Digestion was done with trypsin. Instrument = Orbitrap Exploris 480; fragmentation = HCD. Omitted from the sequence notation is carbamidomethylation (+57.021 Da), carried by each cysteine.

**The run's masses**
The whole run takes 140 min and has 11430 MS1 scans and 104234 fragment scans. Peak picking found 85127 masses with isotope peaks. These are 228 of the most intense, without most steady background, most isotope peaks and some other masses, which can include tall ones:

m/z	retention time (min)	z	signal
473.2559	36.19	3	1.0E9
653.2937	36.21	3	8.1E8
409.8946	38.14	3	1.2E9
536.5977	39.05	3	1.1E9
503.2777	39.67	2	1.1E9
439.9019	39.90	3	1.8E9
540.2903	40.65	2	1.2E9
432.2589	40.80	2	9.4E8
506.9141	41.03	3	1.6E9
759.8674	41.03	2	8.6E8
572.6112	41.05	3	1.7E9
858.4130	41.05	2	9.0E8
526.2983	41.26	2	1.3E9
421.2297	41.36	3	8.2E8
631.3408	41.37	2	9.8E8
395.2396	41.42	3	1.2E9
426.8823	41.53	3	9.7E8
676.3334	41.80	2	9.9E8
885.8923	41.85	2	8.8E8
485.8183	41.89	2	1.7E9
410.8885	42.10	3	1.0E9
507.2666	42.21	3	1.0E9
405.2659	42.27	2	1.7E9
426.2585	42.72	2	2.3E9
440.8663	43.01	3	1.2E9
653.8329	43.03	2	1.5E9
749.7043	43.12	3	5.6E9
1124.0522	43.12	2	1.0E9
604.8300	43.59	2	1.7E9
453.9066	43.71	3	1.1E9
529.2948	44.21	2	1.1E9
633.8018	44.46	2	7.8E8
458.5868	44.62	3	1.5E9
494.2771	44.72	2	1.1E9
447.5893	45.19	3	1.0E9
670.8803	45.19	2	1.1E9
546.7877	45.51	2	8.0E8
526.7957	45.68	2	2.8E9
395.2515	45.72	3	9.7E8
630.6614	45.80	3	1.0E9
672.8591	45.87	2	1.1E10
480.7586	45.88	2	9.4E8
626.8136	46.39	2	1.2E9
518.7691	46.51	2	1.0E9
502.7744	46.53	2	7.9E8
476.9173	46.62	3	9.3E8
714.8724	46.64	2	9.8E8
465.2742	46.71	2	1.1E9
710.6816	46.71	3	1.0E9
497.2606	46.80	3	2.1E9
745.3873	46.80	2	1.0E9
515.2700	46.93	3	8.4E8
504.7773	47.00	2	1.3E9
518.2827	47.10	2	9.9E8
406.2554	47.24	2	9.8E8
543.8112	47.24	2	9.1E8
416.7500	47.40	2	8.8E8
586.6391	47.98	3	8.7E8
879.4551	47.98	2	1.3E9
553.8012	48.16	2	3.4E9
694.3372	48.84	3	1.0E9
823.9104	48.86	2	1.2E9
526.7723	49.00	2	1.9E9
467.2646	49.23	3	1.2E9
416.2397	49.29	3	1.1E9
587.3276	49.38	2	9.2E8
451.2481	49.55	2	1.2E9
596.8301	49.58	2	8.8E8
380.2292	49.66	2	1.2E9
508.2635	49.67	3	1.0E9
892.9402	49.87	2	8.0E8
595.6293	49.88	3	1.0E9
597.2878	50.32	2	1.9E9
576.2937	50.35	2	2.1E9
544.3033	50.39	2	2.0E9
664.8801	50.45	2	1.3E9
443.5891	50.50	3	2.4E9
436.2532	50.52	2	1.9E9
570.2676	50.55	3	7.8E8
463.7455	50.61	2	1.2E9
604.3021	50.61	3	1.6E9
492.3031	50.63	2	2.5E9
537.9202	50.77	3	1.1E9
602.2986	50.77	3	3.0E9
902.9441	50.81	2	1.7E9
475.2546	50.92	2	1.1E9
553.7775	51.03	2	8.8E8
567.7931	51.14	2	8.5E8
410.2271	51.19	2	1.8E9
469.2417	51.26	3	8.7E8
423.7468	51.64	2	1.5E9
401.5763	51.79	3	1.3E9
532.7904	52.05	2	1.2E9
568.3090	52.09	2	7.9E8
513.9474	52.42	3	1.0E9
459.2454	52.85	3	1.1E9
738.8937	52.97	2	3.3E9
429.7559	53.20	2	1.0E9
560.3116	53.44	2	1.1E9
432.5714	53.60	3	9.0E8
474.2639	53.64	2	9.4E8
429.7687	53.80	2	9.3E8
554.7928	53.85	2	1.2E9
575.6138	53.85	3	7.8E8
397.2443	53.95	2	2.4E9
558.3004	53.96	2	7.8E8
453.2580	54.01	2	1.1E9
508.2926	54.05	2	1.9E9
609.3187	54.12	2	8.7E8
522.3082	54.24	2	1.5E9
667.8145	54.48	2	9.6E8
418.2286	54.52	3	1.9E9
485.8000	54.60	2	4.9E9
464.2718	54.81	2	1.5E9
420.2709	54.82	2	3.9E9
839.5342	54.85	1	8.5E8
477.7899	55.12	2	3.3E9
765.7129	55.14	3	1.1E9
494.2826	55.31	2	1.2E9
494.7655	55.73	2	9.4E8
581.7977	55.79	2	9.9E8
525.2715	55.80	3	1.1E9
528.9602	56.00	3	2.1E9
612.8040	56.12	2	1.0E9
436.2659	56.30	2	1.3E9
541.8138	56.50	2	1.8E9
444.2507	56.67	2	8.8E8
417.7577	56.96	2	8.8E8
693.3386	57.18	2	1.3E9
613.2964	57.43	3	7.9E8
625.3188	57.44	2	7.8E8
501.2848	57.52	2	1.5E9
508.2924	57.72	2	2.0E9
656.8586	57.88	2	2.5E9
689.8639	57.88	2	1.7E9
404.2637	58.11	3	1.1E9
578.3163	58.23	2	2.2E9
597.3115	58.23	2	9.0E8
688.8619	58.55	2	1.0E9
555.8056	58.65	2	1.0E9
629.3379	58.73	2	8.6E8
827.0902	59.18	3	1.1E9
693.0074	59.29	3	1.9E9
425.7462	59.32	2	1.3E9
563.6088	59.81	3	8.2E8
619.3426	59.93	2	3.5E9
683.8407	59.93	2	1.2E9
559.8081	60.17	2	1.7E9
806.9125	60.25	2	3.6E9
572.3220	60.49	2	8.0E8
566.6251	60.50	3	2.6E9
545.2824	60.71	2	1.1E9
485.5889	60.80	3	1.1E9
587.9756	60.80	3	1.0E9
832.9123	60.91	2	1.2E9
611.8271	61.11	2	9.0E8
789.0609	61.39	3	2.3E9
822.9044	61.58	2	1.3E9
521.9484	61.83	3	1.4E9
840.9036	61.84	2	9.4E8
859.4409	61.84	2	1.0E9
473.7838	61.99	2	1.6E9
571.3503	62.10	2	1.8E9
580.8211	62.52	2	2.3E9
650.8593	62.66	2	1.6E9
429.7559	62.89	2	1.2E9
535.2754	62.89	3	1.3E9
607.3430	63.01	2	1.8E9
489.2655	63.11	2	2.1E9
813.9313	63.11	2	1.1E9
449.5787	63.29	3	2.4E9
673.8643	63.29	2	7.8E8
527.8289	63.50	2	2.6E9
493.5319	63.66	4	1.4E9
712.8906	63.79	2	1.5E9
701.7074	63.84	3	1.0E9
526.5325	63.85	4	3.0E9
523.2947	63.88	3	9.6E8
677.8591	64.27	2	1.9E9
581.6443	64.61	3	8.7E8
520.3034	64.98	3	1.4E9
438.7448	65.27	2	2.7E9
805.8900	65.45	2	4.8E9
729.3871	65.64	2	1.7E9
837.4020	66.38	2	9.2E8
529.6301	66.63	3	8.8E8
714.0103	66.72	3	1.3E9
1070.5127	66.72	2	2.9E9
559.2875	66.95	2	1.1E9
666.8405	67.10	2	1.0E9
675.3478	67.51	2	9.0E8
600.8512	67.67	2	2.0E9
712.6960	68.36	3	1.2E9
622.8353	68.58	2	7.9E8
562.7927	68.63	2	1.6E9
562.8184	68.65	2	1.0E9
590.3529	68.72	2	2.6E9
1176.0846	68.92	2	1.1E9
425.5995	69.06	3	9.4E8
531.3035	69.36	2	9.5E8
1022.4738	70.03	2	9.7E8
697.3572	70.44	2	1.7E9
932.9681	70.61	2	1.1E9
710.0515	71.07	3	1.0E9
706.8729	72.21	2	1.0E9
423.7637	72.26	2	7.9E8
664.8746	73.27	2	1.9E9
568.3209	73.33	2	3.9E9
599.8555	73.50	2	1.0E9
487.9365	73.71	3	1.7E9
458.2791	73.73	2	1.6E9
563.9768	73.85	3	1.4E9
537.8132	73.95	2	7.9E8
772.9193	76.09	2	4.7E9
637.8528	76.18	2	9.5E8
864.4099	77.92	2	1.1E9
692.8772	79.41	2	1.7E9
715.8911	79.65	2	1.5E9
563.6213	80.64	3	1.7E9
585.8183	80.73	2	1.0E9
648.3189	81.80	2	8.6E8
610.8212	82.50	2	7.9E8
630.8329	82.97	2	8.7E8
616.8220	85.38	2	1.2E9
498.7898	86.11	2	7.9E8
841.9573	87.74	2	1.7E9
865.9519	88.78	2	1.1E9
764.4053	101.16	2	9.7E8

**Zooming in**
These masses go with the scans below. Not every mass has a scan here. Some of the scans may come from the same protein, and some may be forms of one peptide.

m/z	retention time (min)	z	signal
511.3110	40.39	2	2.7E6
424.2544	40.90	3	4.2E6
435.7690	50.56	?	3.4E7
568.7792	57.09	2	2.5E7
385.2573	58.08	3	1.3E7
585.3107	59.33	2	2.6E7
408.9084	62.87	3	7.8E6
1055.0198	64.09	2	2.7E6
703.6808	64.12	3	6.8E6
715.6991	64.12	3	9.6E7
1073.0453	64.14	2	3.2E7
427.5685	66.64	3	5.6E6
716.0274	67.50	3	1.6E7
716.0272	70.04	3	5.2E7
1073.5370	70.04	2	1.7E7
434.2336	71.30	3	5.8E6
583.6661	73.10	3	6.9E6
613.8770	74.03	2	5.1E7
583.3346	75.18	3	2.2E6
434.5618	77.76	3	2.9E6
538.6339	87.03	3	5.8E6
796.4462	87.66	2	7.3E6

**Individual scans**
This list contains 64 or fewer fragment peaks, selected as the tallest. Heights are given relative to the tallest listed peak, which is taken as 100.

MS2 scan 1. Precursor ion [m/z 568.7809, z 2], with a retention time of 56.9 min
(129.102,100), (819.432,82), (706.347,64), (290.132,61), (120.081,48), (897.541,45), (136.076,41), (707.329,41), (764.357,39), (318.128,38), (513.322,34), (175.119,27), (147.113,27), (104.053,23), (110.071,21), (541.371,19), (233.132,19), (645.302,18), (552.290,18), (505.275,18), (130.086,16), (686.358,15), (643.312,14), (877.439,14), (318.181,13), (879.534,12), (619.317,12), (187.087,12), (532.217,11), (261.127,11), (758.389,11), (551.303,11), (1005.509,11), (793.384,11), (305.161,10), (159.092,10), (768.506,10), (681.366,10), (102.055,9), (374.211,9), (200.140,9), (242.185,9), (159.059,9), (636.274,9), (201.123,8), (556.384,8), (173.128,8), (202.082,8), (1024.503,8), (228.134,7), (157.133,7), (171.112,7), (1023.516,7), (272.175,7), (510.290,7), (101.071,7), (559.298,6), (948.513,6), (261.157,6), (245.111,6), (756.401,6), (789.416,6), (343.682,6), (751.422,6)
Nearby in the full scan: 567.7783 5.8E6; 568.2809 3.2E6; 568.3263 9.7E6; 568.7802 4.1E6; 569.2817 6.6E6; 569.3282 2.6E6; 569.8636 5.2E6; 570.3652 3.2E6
Top hit: MWLSNSSVGR
Match probability: 0.99
Fragment matches:
mz,ion
175.119,y_1
505.275,y_5
619.317,y_6
706.347,y_7
819.432,y_8
1005.509,y_9
318.128,b_2
290.132,a_2
104.053,imm(M)
159.092,imm(W)

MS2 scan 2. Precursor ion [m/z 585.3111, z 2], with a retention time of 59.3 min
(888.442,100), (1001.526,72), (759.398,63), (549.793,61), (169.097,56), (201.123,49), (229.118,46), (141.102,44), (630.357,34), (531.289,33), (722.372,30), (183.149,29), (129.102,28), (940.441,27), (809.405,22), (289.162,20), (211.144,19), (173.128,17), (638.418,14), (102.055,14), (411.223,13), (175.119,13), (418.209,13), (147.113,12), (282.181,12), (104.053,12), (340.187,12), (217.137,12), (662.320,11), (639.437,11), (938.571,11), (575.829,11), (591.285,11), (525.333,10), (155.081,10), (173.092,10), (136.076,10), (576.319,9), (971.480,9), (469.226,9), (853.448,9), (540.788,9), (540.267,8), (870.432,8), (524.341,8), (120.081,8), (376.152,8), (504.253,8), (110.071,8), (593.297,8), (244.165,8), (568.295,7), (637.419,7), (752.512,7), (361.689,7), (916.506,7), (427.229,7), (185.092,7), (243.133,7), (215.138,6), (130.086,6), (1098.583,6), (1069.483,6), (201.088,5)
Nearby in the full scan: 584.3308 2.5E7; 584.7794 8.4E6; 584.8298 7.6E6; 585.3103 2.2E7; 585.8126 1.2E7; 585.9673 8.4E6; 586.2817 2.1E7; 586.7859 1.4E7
Top hit: APLEEVIENR
Match probability: 0.99
Fragment matches:
mz,ion
175.119,y_1
289.162,y_2
418.209,y_3
531.289,y_4
630.357,y_5
759.398,y_6
888.442,y_7
1001.526,y_8
1098.583,y_9
549.793,y_9^2
169.097,b_2
282.181,b_3
411.223,b_4
540.267,b_5
870.432,y_7-H2O
540.788,y_9-H2O^2
141.102,a_2
183.149,internal PL-CO
211.144,internal PL
215.138,internal LE-CO
243.133,internal LE
340.187,internal PLE
469.226,internal PLEE
568.295,internal PLEEV
102.055,imm(E)
Probably co-isolated: VEMSPYDLSK [z=2] - y_1 147.113, b_2 229.118, y_6 722.372, y_7 809.405, y_8 940.441, y_9 1069.483

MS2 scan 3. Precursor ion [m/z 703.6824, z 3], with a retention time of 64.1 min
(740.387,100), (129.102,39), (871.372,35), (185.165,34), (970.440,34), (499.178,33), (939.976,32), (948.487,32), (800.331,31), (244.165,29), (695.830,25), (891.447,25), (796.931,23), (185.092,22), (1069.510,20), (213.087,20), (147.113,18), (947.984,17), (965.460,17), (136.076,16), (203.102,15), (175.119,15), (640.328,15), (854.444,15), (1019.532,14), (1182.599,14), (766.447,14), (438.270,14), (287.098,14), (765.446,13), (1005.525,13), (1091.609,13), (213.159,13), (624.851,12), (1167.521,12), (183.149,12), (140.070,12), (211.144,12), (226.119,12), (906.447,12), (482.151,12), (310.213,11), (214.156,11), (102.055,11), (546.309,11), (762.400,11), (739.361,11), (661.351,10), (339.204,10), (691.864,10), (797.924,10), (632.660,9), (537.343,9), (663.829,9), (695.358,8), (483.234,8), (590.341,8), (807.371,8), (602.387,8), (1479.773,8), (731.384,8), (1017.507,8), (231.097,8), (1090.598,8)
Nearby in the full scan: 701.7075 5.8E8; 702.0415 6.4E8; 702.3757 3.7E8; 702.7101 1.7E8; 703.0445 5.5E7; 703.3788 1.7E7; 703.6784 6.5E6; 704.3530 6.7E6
Top hit: ETGNDLPSLYKETSEGGLAK
Match probability: 0.99
Fragment matches:
mz,ion
147.113,y_1
661.351,y_7
762.400,y_8
891.447,y_9
1019.532,y_10
1182.599,y_11
691.864,y_13^2
1479.773,y_14
740.387,y_14^2
796.931,y_15^2
854.444,y_16^2
939.976,y_18^2
231.097,b_2
129.102,y_1-H2O
731.384,y_14-H2O^2
213.087,b_2-H2O
499.178,b_5-H2O
102.055,a_1
203.102,a_2
287.098,internal GND
136.076,imm(Y)
Probably co-isolated: GAPIVVAGGYGM[Oxidation]GSR [z=2] - y_1 175.119, b_3 226.119, b_4 339.204, b_5 438.270, b_6 537.343, y_8 800.331, y_9 871.372, y_10 970.440, y_11 1069.510

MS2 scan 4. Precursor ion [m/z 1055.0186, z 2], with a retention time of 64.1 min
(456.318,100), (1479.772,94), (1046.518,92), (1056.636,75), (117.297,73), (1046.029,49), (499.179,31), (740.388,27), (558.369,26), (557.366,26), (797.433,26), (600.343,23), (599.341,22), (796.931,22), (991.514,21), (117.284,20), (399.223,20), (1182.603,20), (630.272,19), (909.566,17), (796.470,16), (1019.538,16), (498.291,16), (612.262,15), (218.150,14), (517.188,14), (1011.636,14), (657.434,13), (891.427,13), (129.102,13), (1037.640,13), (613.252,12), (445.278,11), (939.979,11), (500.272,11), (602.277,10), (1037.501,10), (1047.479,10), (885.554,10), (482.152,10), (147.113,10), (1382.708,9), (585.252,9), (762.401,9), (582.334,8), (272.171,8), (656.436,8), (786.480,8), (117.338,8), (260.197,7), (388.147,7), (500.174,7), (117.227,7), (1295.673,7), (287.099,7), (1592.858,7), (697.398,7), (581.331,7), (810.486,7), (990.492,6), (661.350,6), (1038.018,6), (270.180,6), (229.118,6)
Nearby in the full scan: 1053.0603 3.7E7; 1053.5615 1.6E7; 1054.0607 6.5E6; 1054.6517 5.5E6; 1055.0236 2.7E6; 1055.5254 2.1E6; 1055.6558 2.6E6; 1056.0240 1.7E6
Same neutral mass as scan 3, at another charge and at about the same time. The peaks in common include that scan's y_7, y_8, y_10, y_11, y_14, y_14^2, y_15^2 and y_18^2.
Top hit: ETGNDLPSLYKETSEGGLAK
Match probability: 0.99
Fragment matches:
mz,ion
147.113,y_1
218.150,y_2
445.278,y_5
661.350,y_7
762.401,y_8
1019.538,y_10
1182.603,y_11
1295.673,y_12
1382.708,y_13
1479.772,y_14
740.388,y_14^2
1592.858,y_15
796.931,y_15^2
939.979,y_18^2
990.492,y_19^2
517.188,b_5
630.272,b_6
129.102,y_1-H2O
499.179,b_5-H2O
612.262,b_6-H2O
613.252,b_6-NH3
602.277,a_6
1046.029,prec-H2O^2
1046.518,prec-NH3^2
229.118,internal DL
287.099,internal GND
388.147,internal TGND
797.433,y_15^2 isotope

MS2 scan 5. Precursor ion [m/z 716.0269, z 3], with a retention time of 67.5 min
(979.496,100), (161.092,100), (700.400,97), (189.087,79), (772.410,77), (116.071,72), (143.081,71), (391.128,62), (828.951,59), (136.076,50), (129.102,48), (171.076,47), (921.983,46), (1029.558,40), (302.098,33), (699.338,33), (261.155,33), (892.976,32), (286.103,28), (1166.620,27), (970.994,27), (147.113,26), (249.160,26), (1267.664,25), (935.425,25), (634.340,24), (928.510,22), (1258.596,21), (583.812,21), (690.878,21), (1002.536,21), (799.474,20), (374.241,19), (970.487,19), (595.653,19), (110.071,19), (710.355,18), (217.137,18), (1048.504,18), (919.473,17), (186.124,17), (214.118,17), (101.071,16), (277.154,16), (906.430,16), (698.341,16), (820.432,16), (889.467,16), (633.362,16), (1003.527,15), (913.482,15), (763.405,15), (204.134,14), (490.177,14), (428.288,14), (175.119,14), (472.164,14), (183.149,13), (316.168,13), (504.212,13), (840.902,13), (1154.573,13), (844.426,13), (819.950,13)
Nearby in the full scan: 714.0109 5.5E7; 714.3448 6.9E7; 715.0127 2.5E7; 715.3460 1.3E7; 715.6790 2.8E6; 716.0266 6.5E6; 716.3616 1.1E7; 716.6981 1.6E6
Top hit: STN[Deamidated]GEIYLTHTEVPTQLGGK
Match probability: 0.99
Fragment matches:
mz,ion
147.113,y_1
204.134,y_2
261.155,y_3
374.241,y_4
700.400,y_7
799.474,y_8
928.510,y_9
1029.558,y_10
1166.620,y_11
583.812,y_11^2
1267.664,y_12
634.340,y_12^2
690.878,y_13^2
772.410,y_14^2
828.951,y_15^2
921.983,y_17^2
979.496,y_18^2
189.087,b_2
490.177,b_5
129.102,y_1-H2O
186.124,y_2-H2O
763.405,y_14-H2O^2
819.950,y_15-H2O^2
820.432,y_15-NH3^2
970.487,y_18-H2O^2
171.076,b_2-H2O
286.103,b_3-H2O
472.164,b_5-H2O
161.092,a_2
710.355,prec-NH3^3
249.160,internal IY-CO
277.154,internal IY
302.098,internal N[Deamidated]GE
101.071,imm(Q)
110.071,imm(H)
136.076,imm(Y)
970.994,y_18-H2O^2 isotope

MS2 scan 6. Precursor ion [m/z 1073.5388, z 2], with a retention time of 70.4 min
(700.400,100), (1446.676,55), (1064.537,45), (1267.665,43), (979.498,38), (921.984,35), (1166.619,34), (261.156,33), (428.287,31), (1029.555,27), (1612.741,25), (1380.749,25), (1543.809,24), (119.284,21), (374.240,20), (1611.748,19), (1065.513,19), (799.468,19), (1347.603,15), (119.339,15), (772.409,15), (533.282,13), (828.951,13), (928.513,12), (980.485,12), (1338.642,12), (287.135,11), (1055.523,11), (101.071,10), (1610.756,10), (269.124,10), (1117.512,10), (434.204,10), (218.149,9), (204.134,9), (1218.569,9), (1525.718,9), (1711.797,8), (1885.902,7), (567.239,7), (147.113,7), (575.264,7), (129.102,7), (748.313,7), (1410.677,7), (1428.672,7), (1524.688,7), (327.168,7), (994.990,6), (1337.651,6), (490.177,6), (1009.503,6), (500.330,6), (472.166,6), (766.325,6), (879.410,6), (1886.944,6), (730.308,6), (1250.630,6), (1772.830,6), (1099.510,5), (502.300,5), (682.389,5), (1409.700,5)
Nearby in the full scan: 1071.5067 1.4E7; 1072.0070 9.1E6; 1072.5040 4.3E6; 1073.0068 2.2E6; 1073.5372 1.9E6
The same neutral mass as scan 5, at another charge, but 3 min later. Shared peaks include scan 5's y_9, y_10, y_11, y_12, y_14^2, y_15^2, y_17^2 and y_18^2.
Top hit: STN[Deamidated]GEIYLTHTEVPTQLGGK
Match probability: 0.99
Fragment matches:
mz,ion
147.113,y_1
204.134,y_2
261.156,y_3
374.240,y_4
502.300,y_5
700.400,y_7
799.468,y_8
928.513,y_9
1029.555,y_10
1166.619,y_11
1267.665,y_12
1380.749,y_13
1543.809,y_14
772.409,y_14^2
828.951,y_15^2
921.984,y_17^2
979.498,y_18^2
490.177,b_5
766.325,b_7
879.410,b_8
1117.512,b_10
1218.569,b_11
1347.603,b_12
1446.676,b_13
1772.830,b_16
1885.902,b_17
129.102,y_1-H2O
682.389,y_7-H2O
1250.630,y_12-NH3
472.166,b_5-H2O
748.313,b_7-H2O
1099.510,b_10-H2O
1428.672,b_13-H2O
1525.718,b_14-H2O
1064.537,prec-H2O^2
327.168,internal PTQ
101.071,imm(Q)

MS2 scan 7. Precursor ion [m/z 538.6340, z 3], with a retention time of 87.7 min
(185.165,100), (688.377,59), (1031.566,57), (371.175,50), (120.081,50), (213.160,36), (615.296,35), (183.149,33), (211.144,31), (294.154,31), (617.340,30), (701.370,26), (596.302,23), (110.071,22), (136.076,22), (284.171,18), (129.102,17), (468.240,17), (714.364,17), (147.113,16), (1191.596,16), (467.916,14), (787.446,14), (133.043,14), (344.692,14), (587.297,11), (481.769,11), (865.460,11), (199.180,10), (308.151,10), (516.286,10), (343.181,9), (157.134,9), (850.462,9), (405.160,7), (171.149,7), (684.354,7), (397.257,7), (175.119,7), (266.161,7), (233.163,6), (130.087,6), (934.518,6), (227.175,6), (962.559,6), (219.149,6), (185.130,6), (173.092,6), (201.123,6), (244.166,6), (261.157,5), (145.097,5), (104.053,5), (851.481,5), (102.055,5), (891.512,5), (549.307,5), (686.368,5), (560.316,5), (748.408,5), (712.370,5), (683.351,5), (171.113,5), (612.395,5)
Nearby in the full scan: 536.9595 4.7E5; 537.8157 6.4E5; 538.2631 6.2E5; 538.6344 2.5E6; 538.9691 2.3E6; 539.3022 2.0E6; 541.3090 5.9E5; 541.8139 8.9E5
Top hit: LVPLCPFVAGYIHK
Match probability: 0.99
Fragment matches:
mz,ion
147.113,y_1
284.171,y_2
397.257,y_3
560.316,y_4
617.340,y_5
688.377,y_6
344.692,y_6^2
787.446,y_7
934.518,y_8
1031.566,y_9
516.286,y_9^2
1191.596,y_10
596.302,y_10^2
701.370,y_12^2
467.916,y_12^3
213.160,b_2
129.102,y_1-H2O
130.087,y_1-NH3
266.161,y_2-H2O
185.165,a_2
171.113,internal VA
183.149,internal PL-CO
211.144,internal PL
371.175,internal PLC
405.160,internal CPF
615.296,internal PLCPF
714.364,internal PLCPFV
110.071,imm(H)
120.081,imm(F)
133.043,imm(C(cam))
136.076,imm(Y)

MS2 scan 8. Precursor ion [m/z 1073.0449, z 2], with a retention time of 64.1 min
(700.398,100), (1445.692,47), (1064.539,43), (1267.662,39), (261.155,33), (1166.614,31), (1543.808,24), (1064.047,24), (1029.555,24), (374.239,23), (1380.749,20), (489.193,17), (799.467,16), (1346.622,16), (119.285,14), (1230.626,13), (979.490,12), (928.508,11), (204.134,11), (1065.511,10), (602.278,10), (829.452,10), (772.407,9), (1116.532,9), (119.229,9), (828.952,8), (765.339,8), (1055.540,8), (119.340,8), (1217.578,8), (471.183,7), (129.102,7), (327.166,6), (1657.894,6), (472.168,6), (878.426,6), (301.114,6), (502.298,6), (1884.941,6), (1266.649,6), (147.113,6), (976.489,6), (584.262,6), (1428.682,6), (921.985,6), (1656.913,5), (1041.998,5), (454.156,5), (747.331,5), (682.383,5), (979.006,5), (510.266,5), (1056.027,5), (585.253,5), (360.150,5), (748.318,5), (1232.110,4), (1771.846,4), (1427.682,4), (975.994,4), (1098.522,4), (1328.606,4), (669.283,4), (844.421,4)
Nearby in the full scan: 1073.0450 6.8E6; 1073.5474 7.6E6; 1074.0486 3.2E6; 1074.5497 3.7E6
Relative to scan 5, the neutral mass is about 0.98 Da lighter. Recurring here: that scan's y_8, y_9, y_10, y_11, y_12, y_14^2, y_15^2 and y_17^2. Moved by the same mass, divided by the ion's charge: scan 5's b_5 to 489.193, y_18^2 to 979.006.
Top hit: STNGEIYLTHTEVPTQLGGK
Match probability: 0.99
Fragment matches:
mz,ion
147.113,y_1
204.134,y_2
261.155,y_3
374.239,y_4
502.298,y_5
700.398,y_7
799.467,y_8
928.508,y_9
1029.555,y_10
1166.614,y_11
1267.662,y_12
1380.749,y_13
1543.808,y_14
772.407,y_14^2
828.952,y_15^2
921.985,y_17^2
979.006,y_18^2
360.150,b_4
489.193,b_5
602.278,b_6
765.339,b_7
878.426,b_8
1116.532,b_10
1217.578,b_11
1346.622,b_12
1445.692,b_13
1771.846,b_16
1884.941,b_17
129.102,y_1-H2O
682.383,y_7-H2O
471.183,b_5-H2O
472.168,b_5-NH3
584.262,b_6-H2O
585.253,b_6-NH3
747.331,b_7-H2O
748.318,b_7-NH3
1098.522,b_10-H2O
1328.606,b_12-H2O
1427.682,b_13-H2O
1064.047,prec-H2O^2
1064.539,prec-NH3^2
301.114,internal NGE
327.166,internal PTQ
829.452,y_15^2 isotope
1428.682,b_13-H2O isotope

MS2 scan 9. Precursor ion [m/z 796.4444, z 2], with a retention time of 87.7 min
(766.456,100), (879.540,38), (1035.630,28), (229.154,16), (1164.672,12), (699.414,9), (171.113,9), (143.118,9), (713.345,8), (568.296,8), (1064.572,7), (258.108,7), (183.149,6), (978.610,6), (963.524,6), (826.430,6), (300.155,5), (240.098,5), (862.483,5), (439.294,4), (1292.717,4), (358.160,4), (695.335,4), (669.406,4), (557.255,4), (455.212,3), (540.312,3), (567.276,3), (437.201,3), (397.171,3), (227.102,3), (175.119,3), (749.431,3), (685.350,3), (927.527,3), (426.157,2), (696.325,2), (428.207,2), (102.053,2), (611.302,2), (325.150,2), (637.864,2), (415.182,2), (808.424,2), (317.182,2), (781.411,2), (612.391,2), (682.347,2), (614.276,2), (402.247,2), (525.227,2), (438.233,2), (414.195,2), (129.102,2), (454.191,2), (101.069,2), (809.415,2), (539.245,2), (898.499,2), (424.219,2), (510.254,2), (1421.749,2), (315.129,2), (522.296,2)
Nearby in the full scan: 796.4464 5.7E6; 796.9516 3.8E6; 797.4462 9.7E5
Top hit: GLEQEGVLPGPLNLR
Match probability: 0.99
Fragment matches:
mz,ion
175.119,y_1
402.247,y_3
669.406,y_6
766.456,y_7
879.540,y_8
978.610,y_9
1035.630,y_10
1164.672,y_11
171.113,b_2
300.155,b_3
557.255,b_5
614.276,b_6
713.345,b_7
826.430,b_8
749.431,y_7-NH3
637.864,y_12-H2O^2
539.245,b_5-H2O
695.335,b_7-H2O
696.325,b_7-NH3
808.424,b_8-H2O
143.118,a_2
685.350,a_7
240.098,internal EQ-H2O
258.108,internal EQ
315.129,internal QEG
414.195,internal QEGV
101.069,imm(Q)
102.053,imm(E)

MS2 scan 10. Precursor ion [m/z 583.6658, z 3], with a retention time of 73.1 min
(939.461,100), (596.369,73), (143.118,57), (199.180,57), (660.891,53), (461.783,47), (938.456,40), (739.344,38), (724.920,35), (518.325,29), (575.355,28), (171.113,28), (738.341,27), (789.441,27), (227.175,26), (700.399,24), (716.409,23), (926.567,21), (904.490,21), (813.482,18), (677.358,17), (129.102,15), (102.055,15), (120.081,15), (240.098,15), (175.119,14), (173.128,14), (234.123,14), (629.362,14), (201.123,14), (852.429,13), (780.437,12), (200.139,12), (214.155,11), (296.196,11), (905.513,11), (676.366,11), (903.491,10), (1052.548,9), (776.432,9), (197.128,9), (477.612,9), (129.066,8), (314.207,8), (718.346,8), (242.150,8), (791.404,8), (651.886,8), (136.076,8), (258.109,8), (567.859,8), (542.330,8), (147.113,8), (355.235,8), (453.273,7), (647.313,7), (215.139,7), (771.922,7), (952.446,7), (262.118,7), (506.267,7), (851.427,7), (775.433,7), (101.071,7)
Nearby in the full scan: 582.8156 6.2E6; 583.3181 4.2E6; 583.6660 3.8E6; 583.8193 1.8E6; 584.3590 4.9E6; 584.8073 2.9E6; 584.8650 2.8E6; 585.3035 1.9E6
Top hit: GLEQEGVLPGPLNLRR isolated at M+1
Match probability: 0.99
Fragment matches:
mz,ion
175.119,y_1
461.783,y_8^2
518.325,y_9^2
567.859,y_10^2
596.369,y_11^2
660.891,y_12^2
724.920,y_13^2
789.441,y_14^2
171.113,b_2
453.273,y_8-NH3^2
651.886,y_12-H2O^2
716.409,y_13-NH3^2
780.437,y_14-H2O^2
143.118,a_2
101.071,imm(Q)
102.055,imm(E)

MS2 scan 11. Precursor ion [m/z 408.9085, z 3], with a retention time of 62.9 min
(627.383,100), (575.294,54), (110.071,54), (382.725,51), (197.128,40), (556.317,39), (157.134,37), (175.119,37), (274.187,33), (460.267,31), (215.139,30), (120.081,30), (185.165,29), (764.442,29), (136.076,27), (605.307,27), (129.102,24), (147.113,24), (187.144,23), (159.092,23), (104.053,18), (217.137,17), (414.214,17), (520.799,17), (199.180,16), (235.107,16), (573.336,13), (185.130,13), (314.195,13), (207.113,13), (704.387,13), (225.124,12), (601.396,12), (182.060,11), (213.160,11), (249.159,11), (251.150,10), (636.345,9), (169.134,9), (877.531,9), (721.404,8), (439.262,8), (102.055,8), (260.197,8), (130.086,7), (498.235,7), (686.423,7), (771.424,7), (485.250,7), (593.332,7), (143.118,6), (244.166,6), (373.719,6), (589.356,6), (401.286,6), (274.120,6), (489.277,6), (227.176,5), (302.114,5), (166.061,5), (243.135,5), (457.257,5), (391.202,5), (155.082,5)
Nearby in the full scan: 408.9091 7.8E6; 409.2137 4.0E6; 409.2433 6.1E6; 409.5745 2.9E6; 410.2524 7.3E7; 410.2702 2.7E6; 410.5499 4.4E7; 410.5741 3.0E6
Top hit: LAYIHPELIR
Match probability: 0.99
Fragment matches:
mz,ion
175.119,y_1
401.286,y_3
627.383,y_5
314.195,y_5^2
764.442,y_6
382.725,y_6^2
877.531,y_7
439.262,y_7^2
520.799,y_8^2
556.317,y_9^2
185.130,b_2
373.719,y_6-H2O^2
157.134,a_2
414.214,internal YIH
485.250,internal AYIH
102.055,imm(E)
110.071,imm(H)
136.076,imm(Y)

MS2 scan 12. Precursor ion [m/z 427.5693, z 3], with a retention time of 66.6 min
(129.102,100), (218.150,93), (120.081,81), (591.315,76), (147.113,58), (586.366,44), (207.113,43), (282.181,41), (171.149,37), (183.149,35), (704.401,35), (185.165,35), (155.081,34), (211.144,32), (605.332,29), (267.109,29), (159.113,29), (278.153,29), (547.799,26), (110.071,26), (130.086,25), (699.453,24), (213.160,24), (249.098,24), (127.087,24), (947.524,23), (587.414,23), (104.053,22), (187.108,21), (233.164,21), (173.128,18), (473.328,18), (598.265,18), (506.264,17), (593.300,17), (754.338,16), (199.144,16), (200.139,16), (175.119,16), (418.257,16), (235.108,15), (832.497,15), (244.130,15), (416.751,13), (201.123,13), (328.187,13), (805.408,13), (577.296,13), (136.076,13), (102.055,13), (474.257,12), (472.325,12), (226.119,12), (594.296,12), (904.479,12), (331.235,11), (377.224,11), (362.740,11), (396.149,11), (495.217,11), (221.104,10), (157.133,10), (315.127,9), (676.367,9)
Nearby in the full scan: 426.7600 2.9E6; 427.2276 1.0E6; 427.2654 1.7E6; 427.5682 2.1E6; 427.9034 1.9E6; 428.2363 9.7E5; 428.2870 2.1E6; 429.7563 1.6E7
Top hit: VSFDKVVEVMK
Match probability: 0.99
Fragment matches:
mz,ion
147.113,y_1
278.153,y_2
377.224,y_3
506.264,y_4
605.332,y_5
704.401,y_6
832.497,y_7
416.751,y_7^2
947.524,y_8
547.799,y_9^2
591.315,y_10^2
187.108,b_2
577.296,b_5
676.367,b_6
904.479,b_8
129.102,y_1-H2O
130.086,y_1-NH3
159.113,a_2
328.187,internal VVE
102.055,imm(E)
104.053,imm(M)
120.081,imm(F)

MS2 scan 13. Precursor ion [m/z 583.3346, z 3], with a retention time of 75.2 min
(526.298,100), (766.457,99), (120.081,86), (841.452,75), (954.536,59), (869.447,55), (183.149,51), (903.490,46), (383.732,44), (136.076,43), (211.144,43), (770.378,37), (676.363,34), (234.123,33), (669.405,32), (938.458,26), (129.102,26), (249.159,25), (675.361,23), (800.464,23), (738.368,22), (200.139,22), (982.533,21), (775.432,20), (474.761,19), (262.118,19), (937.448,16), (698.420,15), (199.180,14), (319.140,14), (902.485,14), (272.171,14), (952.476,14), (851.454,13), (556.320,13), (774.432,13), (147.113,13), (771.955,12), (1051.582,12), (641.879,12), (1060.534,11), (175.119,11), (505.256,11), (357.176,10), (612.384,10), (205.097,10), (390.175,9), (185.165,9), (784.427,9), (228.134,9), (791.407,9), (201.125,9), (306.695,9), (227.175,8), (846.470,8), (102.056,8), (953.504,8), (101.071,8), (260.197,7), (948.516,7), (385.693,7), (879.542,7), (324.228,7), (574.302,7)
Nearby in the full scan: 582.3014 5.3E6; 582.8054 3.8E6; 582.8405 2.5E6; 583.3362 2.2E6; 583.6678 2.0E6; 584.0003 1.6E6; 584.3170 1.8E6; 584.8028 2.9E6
Against scan 9, the neutral mass is about 156.11 Da heavier. Shared peaks include scan 9's y_1, y_6, y_7 and y_8. Shifted by that mass: that scan's b_6 to 770.378 (b_7 here), b_7 to 869.447 (b_8 here), b_8 to 982.533 (b_9 here).
Top hit: RGLEQEGVLPGPLNLR
Match probability: 0.90
Fragment matches:
mz,ion
175.119,y_1
612.384,y_5
306.695,y_5^2
669.405,y_6
766.457,y_7
383.732,y_7^2
879.542,y_8
770.378,b_7
385.693,b_7^2
869.447,b_8
982.533,b_9
101.071,imm(Q)
102.056,imm(E)
Probably co-isolated: LPLGDINGIPR [z=2] - b_2 211.144, y_2 272.171, b_3 324.228, y_5 556.320, y_7 784.427, y_8 841.452, y_9 954.536, y_10 1051.582

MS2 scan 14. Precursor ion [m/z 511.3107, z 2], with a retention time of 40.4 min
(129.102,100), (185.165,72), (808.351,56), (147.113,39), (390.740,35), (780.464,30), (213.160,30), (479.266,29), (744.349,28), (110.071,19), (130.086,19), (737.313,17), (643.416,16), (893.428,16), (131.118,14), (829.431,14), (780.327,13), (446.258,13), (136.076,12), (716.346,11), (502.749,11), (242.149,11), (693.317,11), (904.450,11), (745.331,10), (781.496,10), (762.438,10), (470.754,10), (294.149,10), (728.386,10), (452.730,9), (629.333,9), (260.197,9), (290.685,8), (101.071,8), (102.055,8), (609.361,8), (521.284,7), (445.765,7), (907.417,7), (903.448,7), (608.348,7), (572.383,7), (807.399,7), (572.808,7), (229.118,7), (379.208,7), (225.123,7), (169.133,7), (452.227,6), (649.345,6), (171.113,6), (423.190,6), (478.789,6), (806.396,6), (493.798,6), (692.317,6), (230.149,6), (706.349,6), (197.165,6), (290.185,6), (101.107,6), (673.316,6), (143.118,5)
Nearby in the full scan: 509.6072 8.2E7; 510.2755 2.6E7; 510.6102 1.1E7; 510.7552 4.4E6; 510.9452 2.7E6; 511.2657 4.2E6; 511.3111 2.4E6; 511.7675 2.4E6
Top hit: LQHAAQLLK
Match probability: 0.99
Fragment matches:
mz,ion
147.113,y_1
260.197,y_2
572.383,y_5
643.416,y_6
780.464,y_7
390.740,y_7^2
242.149,b_2
379.208,b_3
521.284,b_5
649.345,b_6
762.438,b_7
129.102,y_1-H2O
130.086,y_1-NH3
446.258,y_8-NH3^2
225.123,b_2-NH3
101.071,imm(Q)
101.107,imm(K)
110.071,imm(H)

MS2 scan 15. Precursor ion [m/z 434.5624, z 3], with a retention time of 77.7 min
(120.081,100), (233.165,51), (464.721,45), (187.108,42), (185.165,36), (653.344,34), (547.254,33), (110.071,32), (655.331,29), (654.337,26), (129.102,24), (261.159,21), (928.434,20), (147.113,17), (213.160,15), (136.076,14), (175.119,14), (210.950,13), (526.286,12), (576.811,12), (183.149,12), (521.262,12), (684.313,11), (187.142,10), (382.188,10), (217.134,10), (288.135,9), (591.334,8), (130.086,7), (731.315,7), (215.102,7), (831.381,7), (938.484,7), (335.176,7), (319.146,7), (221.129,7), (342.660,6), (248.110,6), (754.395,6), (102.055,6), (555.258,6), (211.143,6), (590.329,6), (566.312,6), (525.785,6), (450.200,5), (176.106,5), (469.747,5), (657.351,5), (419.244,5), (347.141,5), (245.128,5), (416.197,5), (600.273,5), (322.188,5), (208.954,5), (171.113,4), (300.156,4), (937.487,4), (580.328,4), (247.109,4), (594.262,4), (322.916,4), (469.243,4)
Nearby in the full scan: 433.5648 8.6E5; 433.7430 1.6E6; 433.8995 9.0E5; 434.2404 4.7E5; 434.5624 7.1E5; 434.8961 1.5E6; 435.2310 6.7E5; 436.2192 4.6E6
Top hit: IFLPFHPN[Deamidated]GMK
Match probability: 0.98
Fragment matches:
mz,ion
147.113,y_1
335.176,y_3
450.200,y_4
547.254,y_5
684.313,y_6
342.660,y_6^2
831.381,y_7
416.197,y_7^2
928.434,y_8
464.721,y_8^2
521.262,y_9^2
261.159,b_2
129.102,y_1-H2O
130.086,y_1-NH3
233.165,a_2
183.149,internal LP-CO
211.143,internal LP
217.134,internal PF-CO
245.128,internal PF
382.188,internal PFH
110.071,imm(H)
120.081,imm(F)

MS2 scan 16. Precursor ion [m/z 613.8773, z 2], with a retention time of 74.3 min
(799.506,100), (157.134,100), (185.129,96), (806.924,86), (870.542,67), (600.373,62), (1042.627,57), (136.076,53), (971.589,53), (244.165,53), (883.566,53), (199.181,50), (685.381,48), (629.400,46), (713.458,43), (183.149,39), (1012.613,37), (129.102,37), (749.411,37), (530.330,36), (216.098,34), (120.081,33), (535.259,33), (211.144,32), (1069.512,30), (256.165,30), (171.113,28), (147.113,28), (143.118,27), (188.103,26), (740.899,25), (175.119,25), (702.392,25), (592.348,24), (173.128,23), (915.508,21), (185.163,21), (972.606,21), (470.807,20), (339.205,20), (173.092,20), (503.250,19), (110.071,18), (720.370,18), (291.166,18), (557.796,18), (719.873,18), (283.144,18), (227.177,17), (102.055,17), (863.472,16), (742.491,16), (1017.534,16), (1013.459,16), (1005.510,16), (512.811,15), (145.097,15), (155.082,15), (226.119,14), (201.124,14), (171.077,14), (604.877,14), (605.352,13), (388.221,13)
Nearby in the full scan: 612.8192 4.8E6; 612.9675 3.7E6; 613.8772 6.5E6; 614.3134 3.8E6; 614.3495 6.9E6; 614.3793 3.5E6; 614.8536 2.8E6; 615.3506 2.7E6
Top hit: ALATAGLVGNIVK
Match probability: 0.99
Fragment matches:
mz,ion
147.113,y_1
530.330,y_5
629.400,y_6
799.506,y_8
870.542,y_9
971.589,y_10
1042.627,y_11
185.129,b_2
256.165,b_3
129.102,y_1-H2O
512.811,y_11-H2O^2
339.205,b_4-H2O
157.134,a_2
604.877,prec-H2O^2
Probably co-isolated: NTEGILPLVSGK [z=2] - b_2 216.098, y_3 291.166, y_6 600.373, y_7 713.458, y_9 883.566

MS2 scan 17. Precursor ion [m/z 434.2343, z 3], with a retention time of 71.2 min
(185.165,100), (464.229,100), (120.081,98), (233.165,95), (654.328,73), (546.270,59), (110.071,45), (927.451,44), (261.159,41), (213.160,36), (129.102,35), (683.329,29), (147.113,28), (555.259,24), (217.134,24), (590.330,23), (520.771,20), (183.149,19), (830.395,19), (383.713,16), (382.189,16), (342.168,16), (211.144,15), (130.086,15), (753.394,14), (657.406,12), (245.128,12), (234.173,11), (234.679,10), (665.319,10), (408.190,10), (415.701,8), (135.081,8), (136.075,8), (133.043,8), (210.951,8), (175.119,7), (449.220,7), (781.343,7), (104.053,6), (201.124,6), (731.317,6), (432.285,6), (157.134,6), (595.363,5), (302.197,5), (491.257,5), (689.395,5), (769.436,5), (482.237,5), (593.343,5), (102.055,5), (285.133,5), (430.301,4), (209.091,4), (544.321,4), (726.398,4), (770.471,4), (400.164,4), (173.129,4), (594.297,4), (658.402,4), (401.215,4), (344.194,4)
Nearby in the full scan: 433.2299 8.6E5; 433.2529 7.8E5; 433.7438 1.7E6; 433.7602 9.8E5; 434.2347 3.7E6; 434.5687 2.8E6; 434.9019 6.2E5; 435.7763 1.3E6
Compared with scan 15, the neutral mass is about 0.98 Da lighter. Shared peaks include that scan's b_2 and y_1. Moved by the same mass, divided by the ion's charge: that scan's y_4 to 449.220, y_5 to 546.270, y_6 to 683.329, y_6^2 to 342.168, y_7 to 830.395.
Top hit: IFLPFHPNGMK
Match probability: 0.99
Fragment matches:
mz,ion
147.113,y_1
449.220,y_4
546.270,y_5
683.329,y_6
342.168,y_6^2
830.395,y_7
415.701,y_7^2
927.451,y_8
464.229,y_8^2
520.771,y_9^2
261.159,b_2
129.102,y_1-H2O
130.086,y_1-NH3
233.165,a_2
183.149,internal LP-CO
211.144,internal LP
217.134,internal PF-CO
245.128,internal PF
285.133,internal FH
382.189,internal PFH
400.164,internal PNGM
104.053,imm(M)
110.071,imm(H)
120.081,imm(F)
Probably co-isolated: LVVFM[Oxidation]NK [z=2] - b_2 213.160, y_3 408.190, y_4 555.259, y_5 654.328, y_6 753.394

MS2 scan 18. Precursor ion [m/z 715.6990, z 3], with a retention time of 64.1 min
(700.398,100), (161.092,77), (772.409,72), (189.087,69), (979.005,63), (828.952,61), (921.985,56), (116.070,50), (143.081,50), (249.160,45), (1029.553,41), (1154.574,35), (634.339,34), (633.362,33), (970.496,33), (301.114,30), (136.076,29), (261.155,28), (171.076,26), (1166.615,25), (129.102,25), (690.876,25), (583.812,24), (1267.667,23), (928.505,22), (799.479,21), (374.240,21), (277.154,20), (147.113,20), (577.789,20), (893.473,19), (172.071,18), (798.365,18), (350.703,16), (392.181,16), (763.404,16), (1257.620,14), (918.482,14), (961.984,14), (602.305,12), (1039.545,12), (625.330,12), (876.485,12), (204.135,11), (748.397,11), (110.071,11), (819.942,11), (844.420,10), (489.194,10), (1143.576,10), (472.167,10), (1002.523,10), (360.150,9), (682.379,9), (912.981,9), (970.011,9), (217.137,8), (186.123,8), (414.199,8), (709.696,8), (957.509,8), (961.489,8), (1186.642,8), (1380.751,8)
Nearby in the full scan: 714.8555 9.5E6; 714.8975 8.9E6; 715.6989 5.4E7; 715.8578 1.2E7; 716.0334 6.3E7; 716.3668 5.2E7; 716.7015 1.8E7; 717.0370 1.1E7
The same neutral mass as scan 8, at another charge and at about the same time. The peaks in common include scan 8's y_10, y_11, y_12, y_13, y_14^2, y_15^2, y_17^2 and y_18^2.
Top hit: STNGEIYLTHTEVPTQLGGK
Match probability: 0.99
Fragment matches:
mz,ion
147.113,y_1
204.135,y_2
261.155,y_3
374.240,y_4
700.398,y_7
350.703,y_7^2
928.505,y_9
1029.553,y_10
1166.615,y_11
583.812,y_11^2
1267.667,y_12
634.339,y_12^2
1380.751,y_13
690.876,y_13^2
772.409,y_14^2
828.952,y_15^2
893.473,y_16^2
921.985,y_17^2
979.005,y_18^2
189.087,b_2
360.150,b_4
489.194,b_5
129.102,y_1-H2O
186.123,y_2-H2O
625.330,y_12-H2O^2
763.404,y_14-H2O^2
819.942,y_15-H2O^2
912.981,y_17-H2O^2
970.496,y_18-NH3^2
171.076,b_2-H2O
472.167,b_5-NH3
161.092,a_2
709.696,prec-H2O^3
172.071,internal NG
301.114,internal NGE
414.199,internal NGEI
110.071,imm(H)
136.076,imm(Y)
Probably co-isolated: YIDYKDPEFLK [z=2] - b_2 277.154, b_3 392.181, y_5 633.362, b_6 798.365, y_7 876.485, y_8 1039.545, y_9 1154.574

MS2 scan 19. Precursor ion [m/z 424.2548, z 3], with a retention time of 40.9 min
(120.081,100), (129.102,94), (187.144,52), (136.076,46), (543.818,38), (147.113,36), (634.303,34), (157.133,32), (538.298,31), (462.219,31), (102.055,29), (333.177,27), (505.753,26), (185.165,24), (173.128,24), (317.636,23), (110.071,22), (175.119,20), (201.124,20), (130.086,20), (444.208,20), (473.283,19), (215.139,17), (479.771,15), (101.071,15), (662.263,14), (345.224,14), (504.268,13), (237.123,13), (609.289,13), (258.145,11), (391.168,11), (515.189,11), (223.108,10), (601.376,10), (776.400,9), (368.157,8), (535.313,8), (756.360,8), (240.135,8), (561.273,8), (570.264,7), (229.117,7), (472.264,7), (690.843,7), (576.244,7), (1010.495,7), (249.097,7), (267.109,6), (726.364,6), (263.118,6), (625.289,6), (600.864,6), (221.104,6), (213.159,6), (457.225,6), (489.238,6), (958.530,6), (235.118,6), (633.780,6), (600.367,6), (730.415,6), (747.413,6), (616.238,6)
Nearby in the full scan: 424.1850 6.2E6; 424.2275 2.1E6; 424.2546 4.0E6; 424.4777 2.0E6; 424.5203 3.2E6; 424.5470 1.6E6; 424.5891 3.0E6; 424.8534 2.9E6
Top hit: ALKDIEKQGLR
Match probability: 0.99
Fragment matches:
mz,ion
175.119,y_1
345.224,y_3
473.283,y_4
601.376,y_5
730.415,y_6
958.530,y_8
479.771,y_8^2
543.818,y_9^2
600.367,y_10^2
157.133,a_2
101.071,imm(Q)
102.055,imm(E)
600.864,y_10^2 isotope
Probably co-isolated: TEHM[Oxidation]FFEGEK [z=3] - y_1 147.113, y_3 333.177, b_3 368.157, y_4 462.219, b_4 515.189, y_5 609.289, b_5 662.263, y_6 756.360

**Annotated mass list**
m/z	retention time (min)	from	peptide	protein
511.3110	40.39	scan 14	LQHAAQLLK	histidine kinase (A0A6N2XJC8)
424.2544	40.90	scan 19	ALKDIEKQGLR	N-acetyltransferase (A0A412Y974)
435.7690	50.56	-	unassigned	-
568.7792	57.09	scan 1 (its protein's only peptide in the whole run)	MWLSNSSVGR	Succinate dehydrogenase/fumarate reductase cytochrome b subunit (A0A3E4I975) (rests on one peptide)
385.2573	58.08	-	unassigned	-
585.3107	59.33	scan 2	APLEEVIENR	histidine kinase (A0A6N2XJC8)
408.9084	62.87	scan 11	LAYIHPELIR	histidine kinase (A0A6N2XJC8)
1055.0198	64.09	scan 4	ETGNDLPSLYKETSEGGLAK	L-serine dehydratase (A0A412XQ25)
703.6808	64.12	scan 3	ETGNDLPSLYKETSEGGLAK	L-serine dehydratase (A0A412XQ25)
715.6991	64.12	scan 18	STNGEIYLTHTEVPTQLGGK	N-acetyltransferase (A0A412Y974)
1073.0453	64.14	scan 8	STNGEIYLTHTEVPTQLGGK	N-acetyltransferase (A0A412Y974)
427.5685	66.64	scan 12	VSFDKVVEVMK	L-serine dehydratase (A0A412XQ25)
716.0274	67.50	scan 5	STN[Deamidated]GEIYLTHTEVPTQLGGK	N-acetyltransferase (A0A412Y974)
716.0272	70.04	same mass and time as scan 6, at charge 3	STN[Deamidated]GEIYLTHTEVPTQLGGK	N-acetyltransferase (A0A412Y974)
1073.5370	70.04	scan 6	STN[Deamidated]GEIYLTHTEVPTQLGGK	N-acetyltransferase (A0A412Y974)
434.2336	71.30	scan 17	IFLPFHPNGMK	L-serine dehydratase (A0A412XQ25)
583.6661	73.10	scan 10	GLEQEGVLPGPLNLRR isolated at M+1	L-serine dehydratase (A0A412XQ25)
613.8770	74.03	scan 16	ALATAGLVGNIVK	L-serine dehydratase (A0A412XQ25)
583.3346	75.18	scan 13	RGLEQEGVLPGPLNLR	L-serine dehydratase (A0A412XQ25)
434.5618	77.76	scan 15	IFLPFHPN[Deamidated]GMK	L-serine dehydratase (A0A412XQ25)
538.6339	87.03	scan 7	LVPLCPFVAGYIHK	N-acetyltransferase (A0A412Y974)
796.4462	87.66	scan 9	GLEQEGVLPGPLNLR	L-serine dehydratase (A0A412XQ25)

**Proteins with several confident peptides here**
- Scans 2, 11 and 14: 3 peptides of histidine kinase (tmoS_16, A0A6N2XJC8, Bacteroides intestinalis). These scans cover residues 119-128, 833-842 and 1280-1288 of its 1330 residues.
- Scans 3, 4, 9, 10, 12, 13, 15, 16 and 17: 7 peptides of L-serine dehydratase (DWW10_24890, A0A412XQ25, Bacteroides intestinalis). These scans cover residues 78-88, 176-192, 264-276 and 368-398 of its 405 residues.
- Scans 5, 6, 7, 8, 18 and 19: 3 peptides of N-acetyltransferase (DWW10_10815, A0A412Y974, Bacteroides intestinalis). These scans cover residues 32-51 and 61-85 of its 100 residues.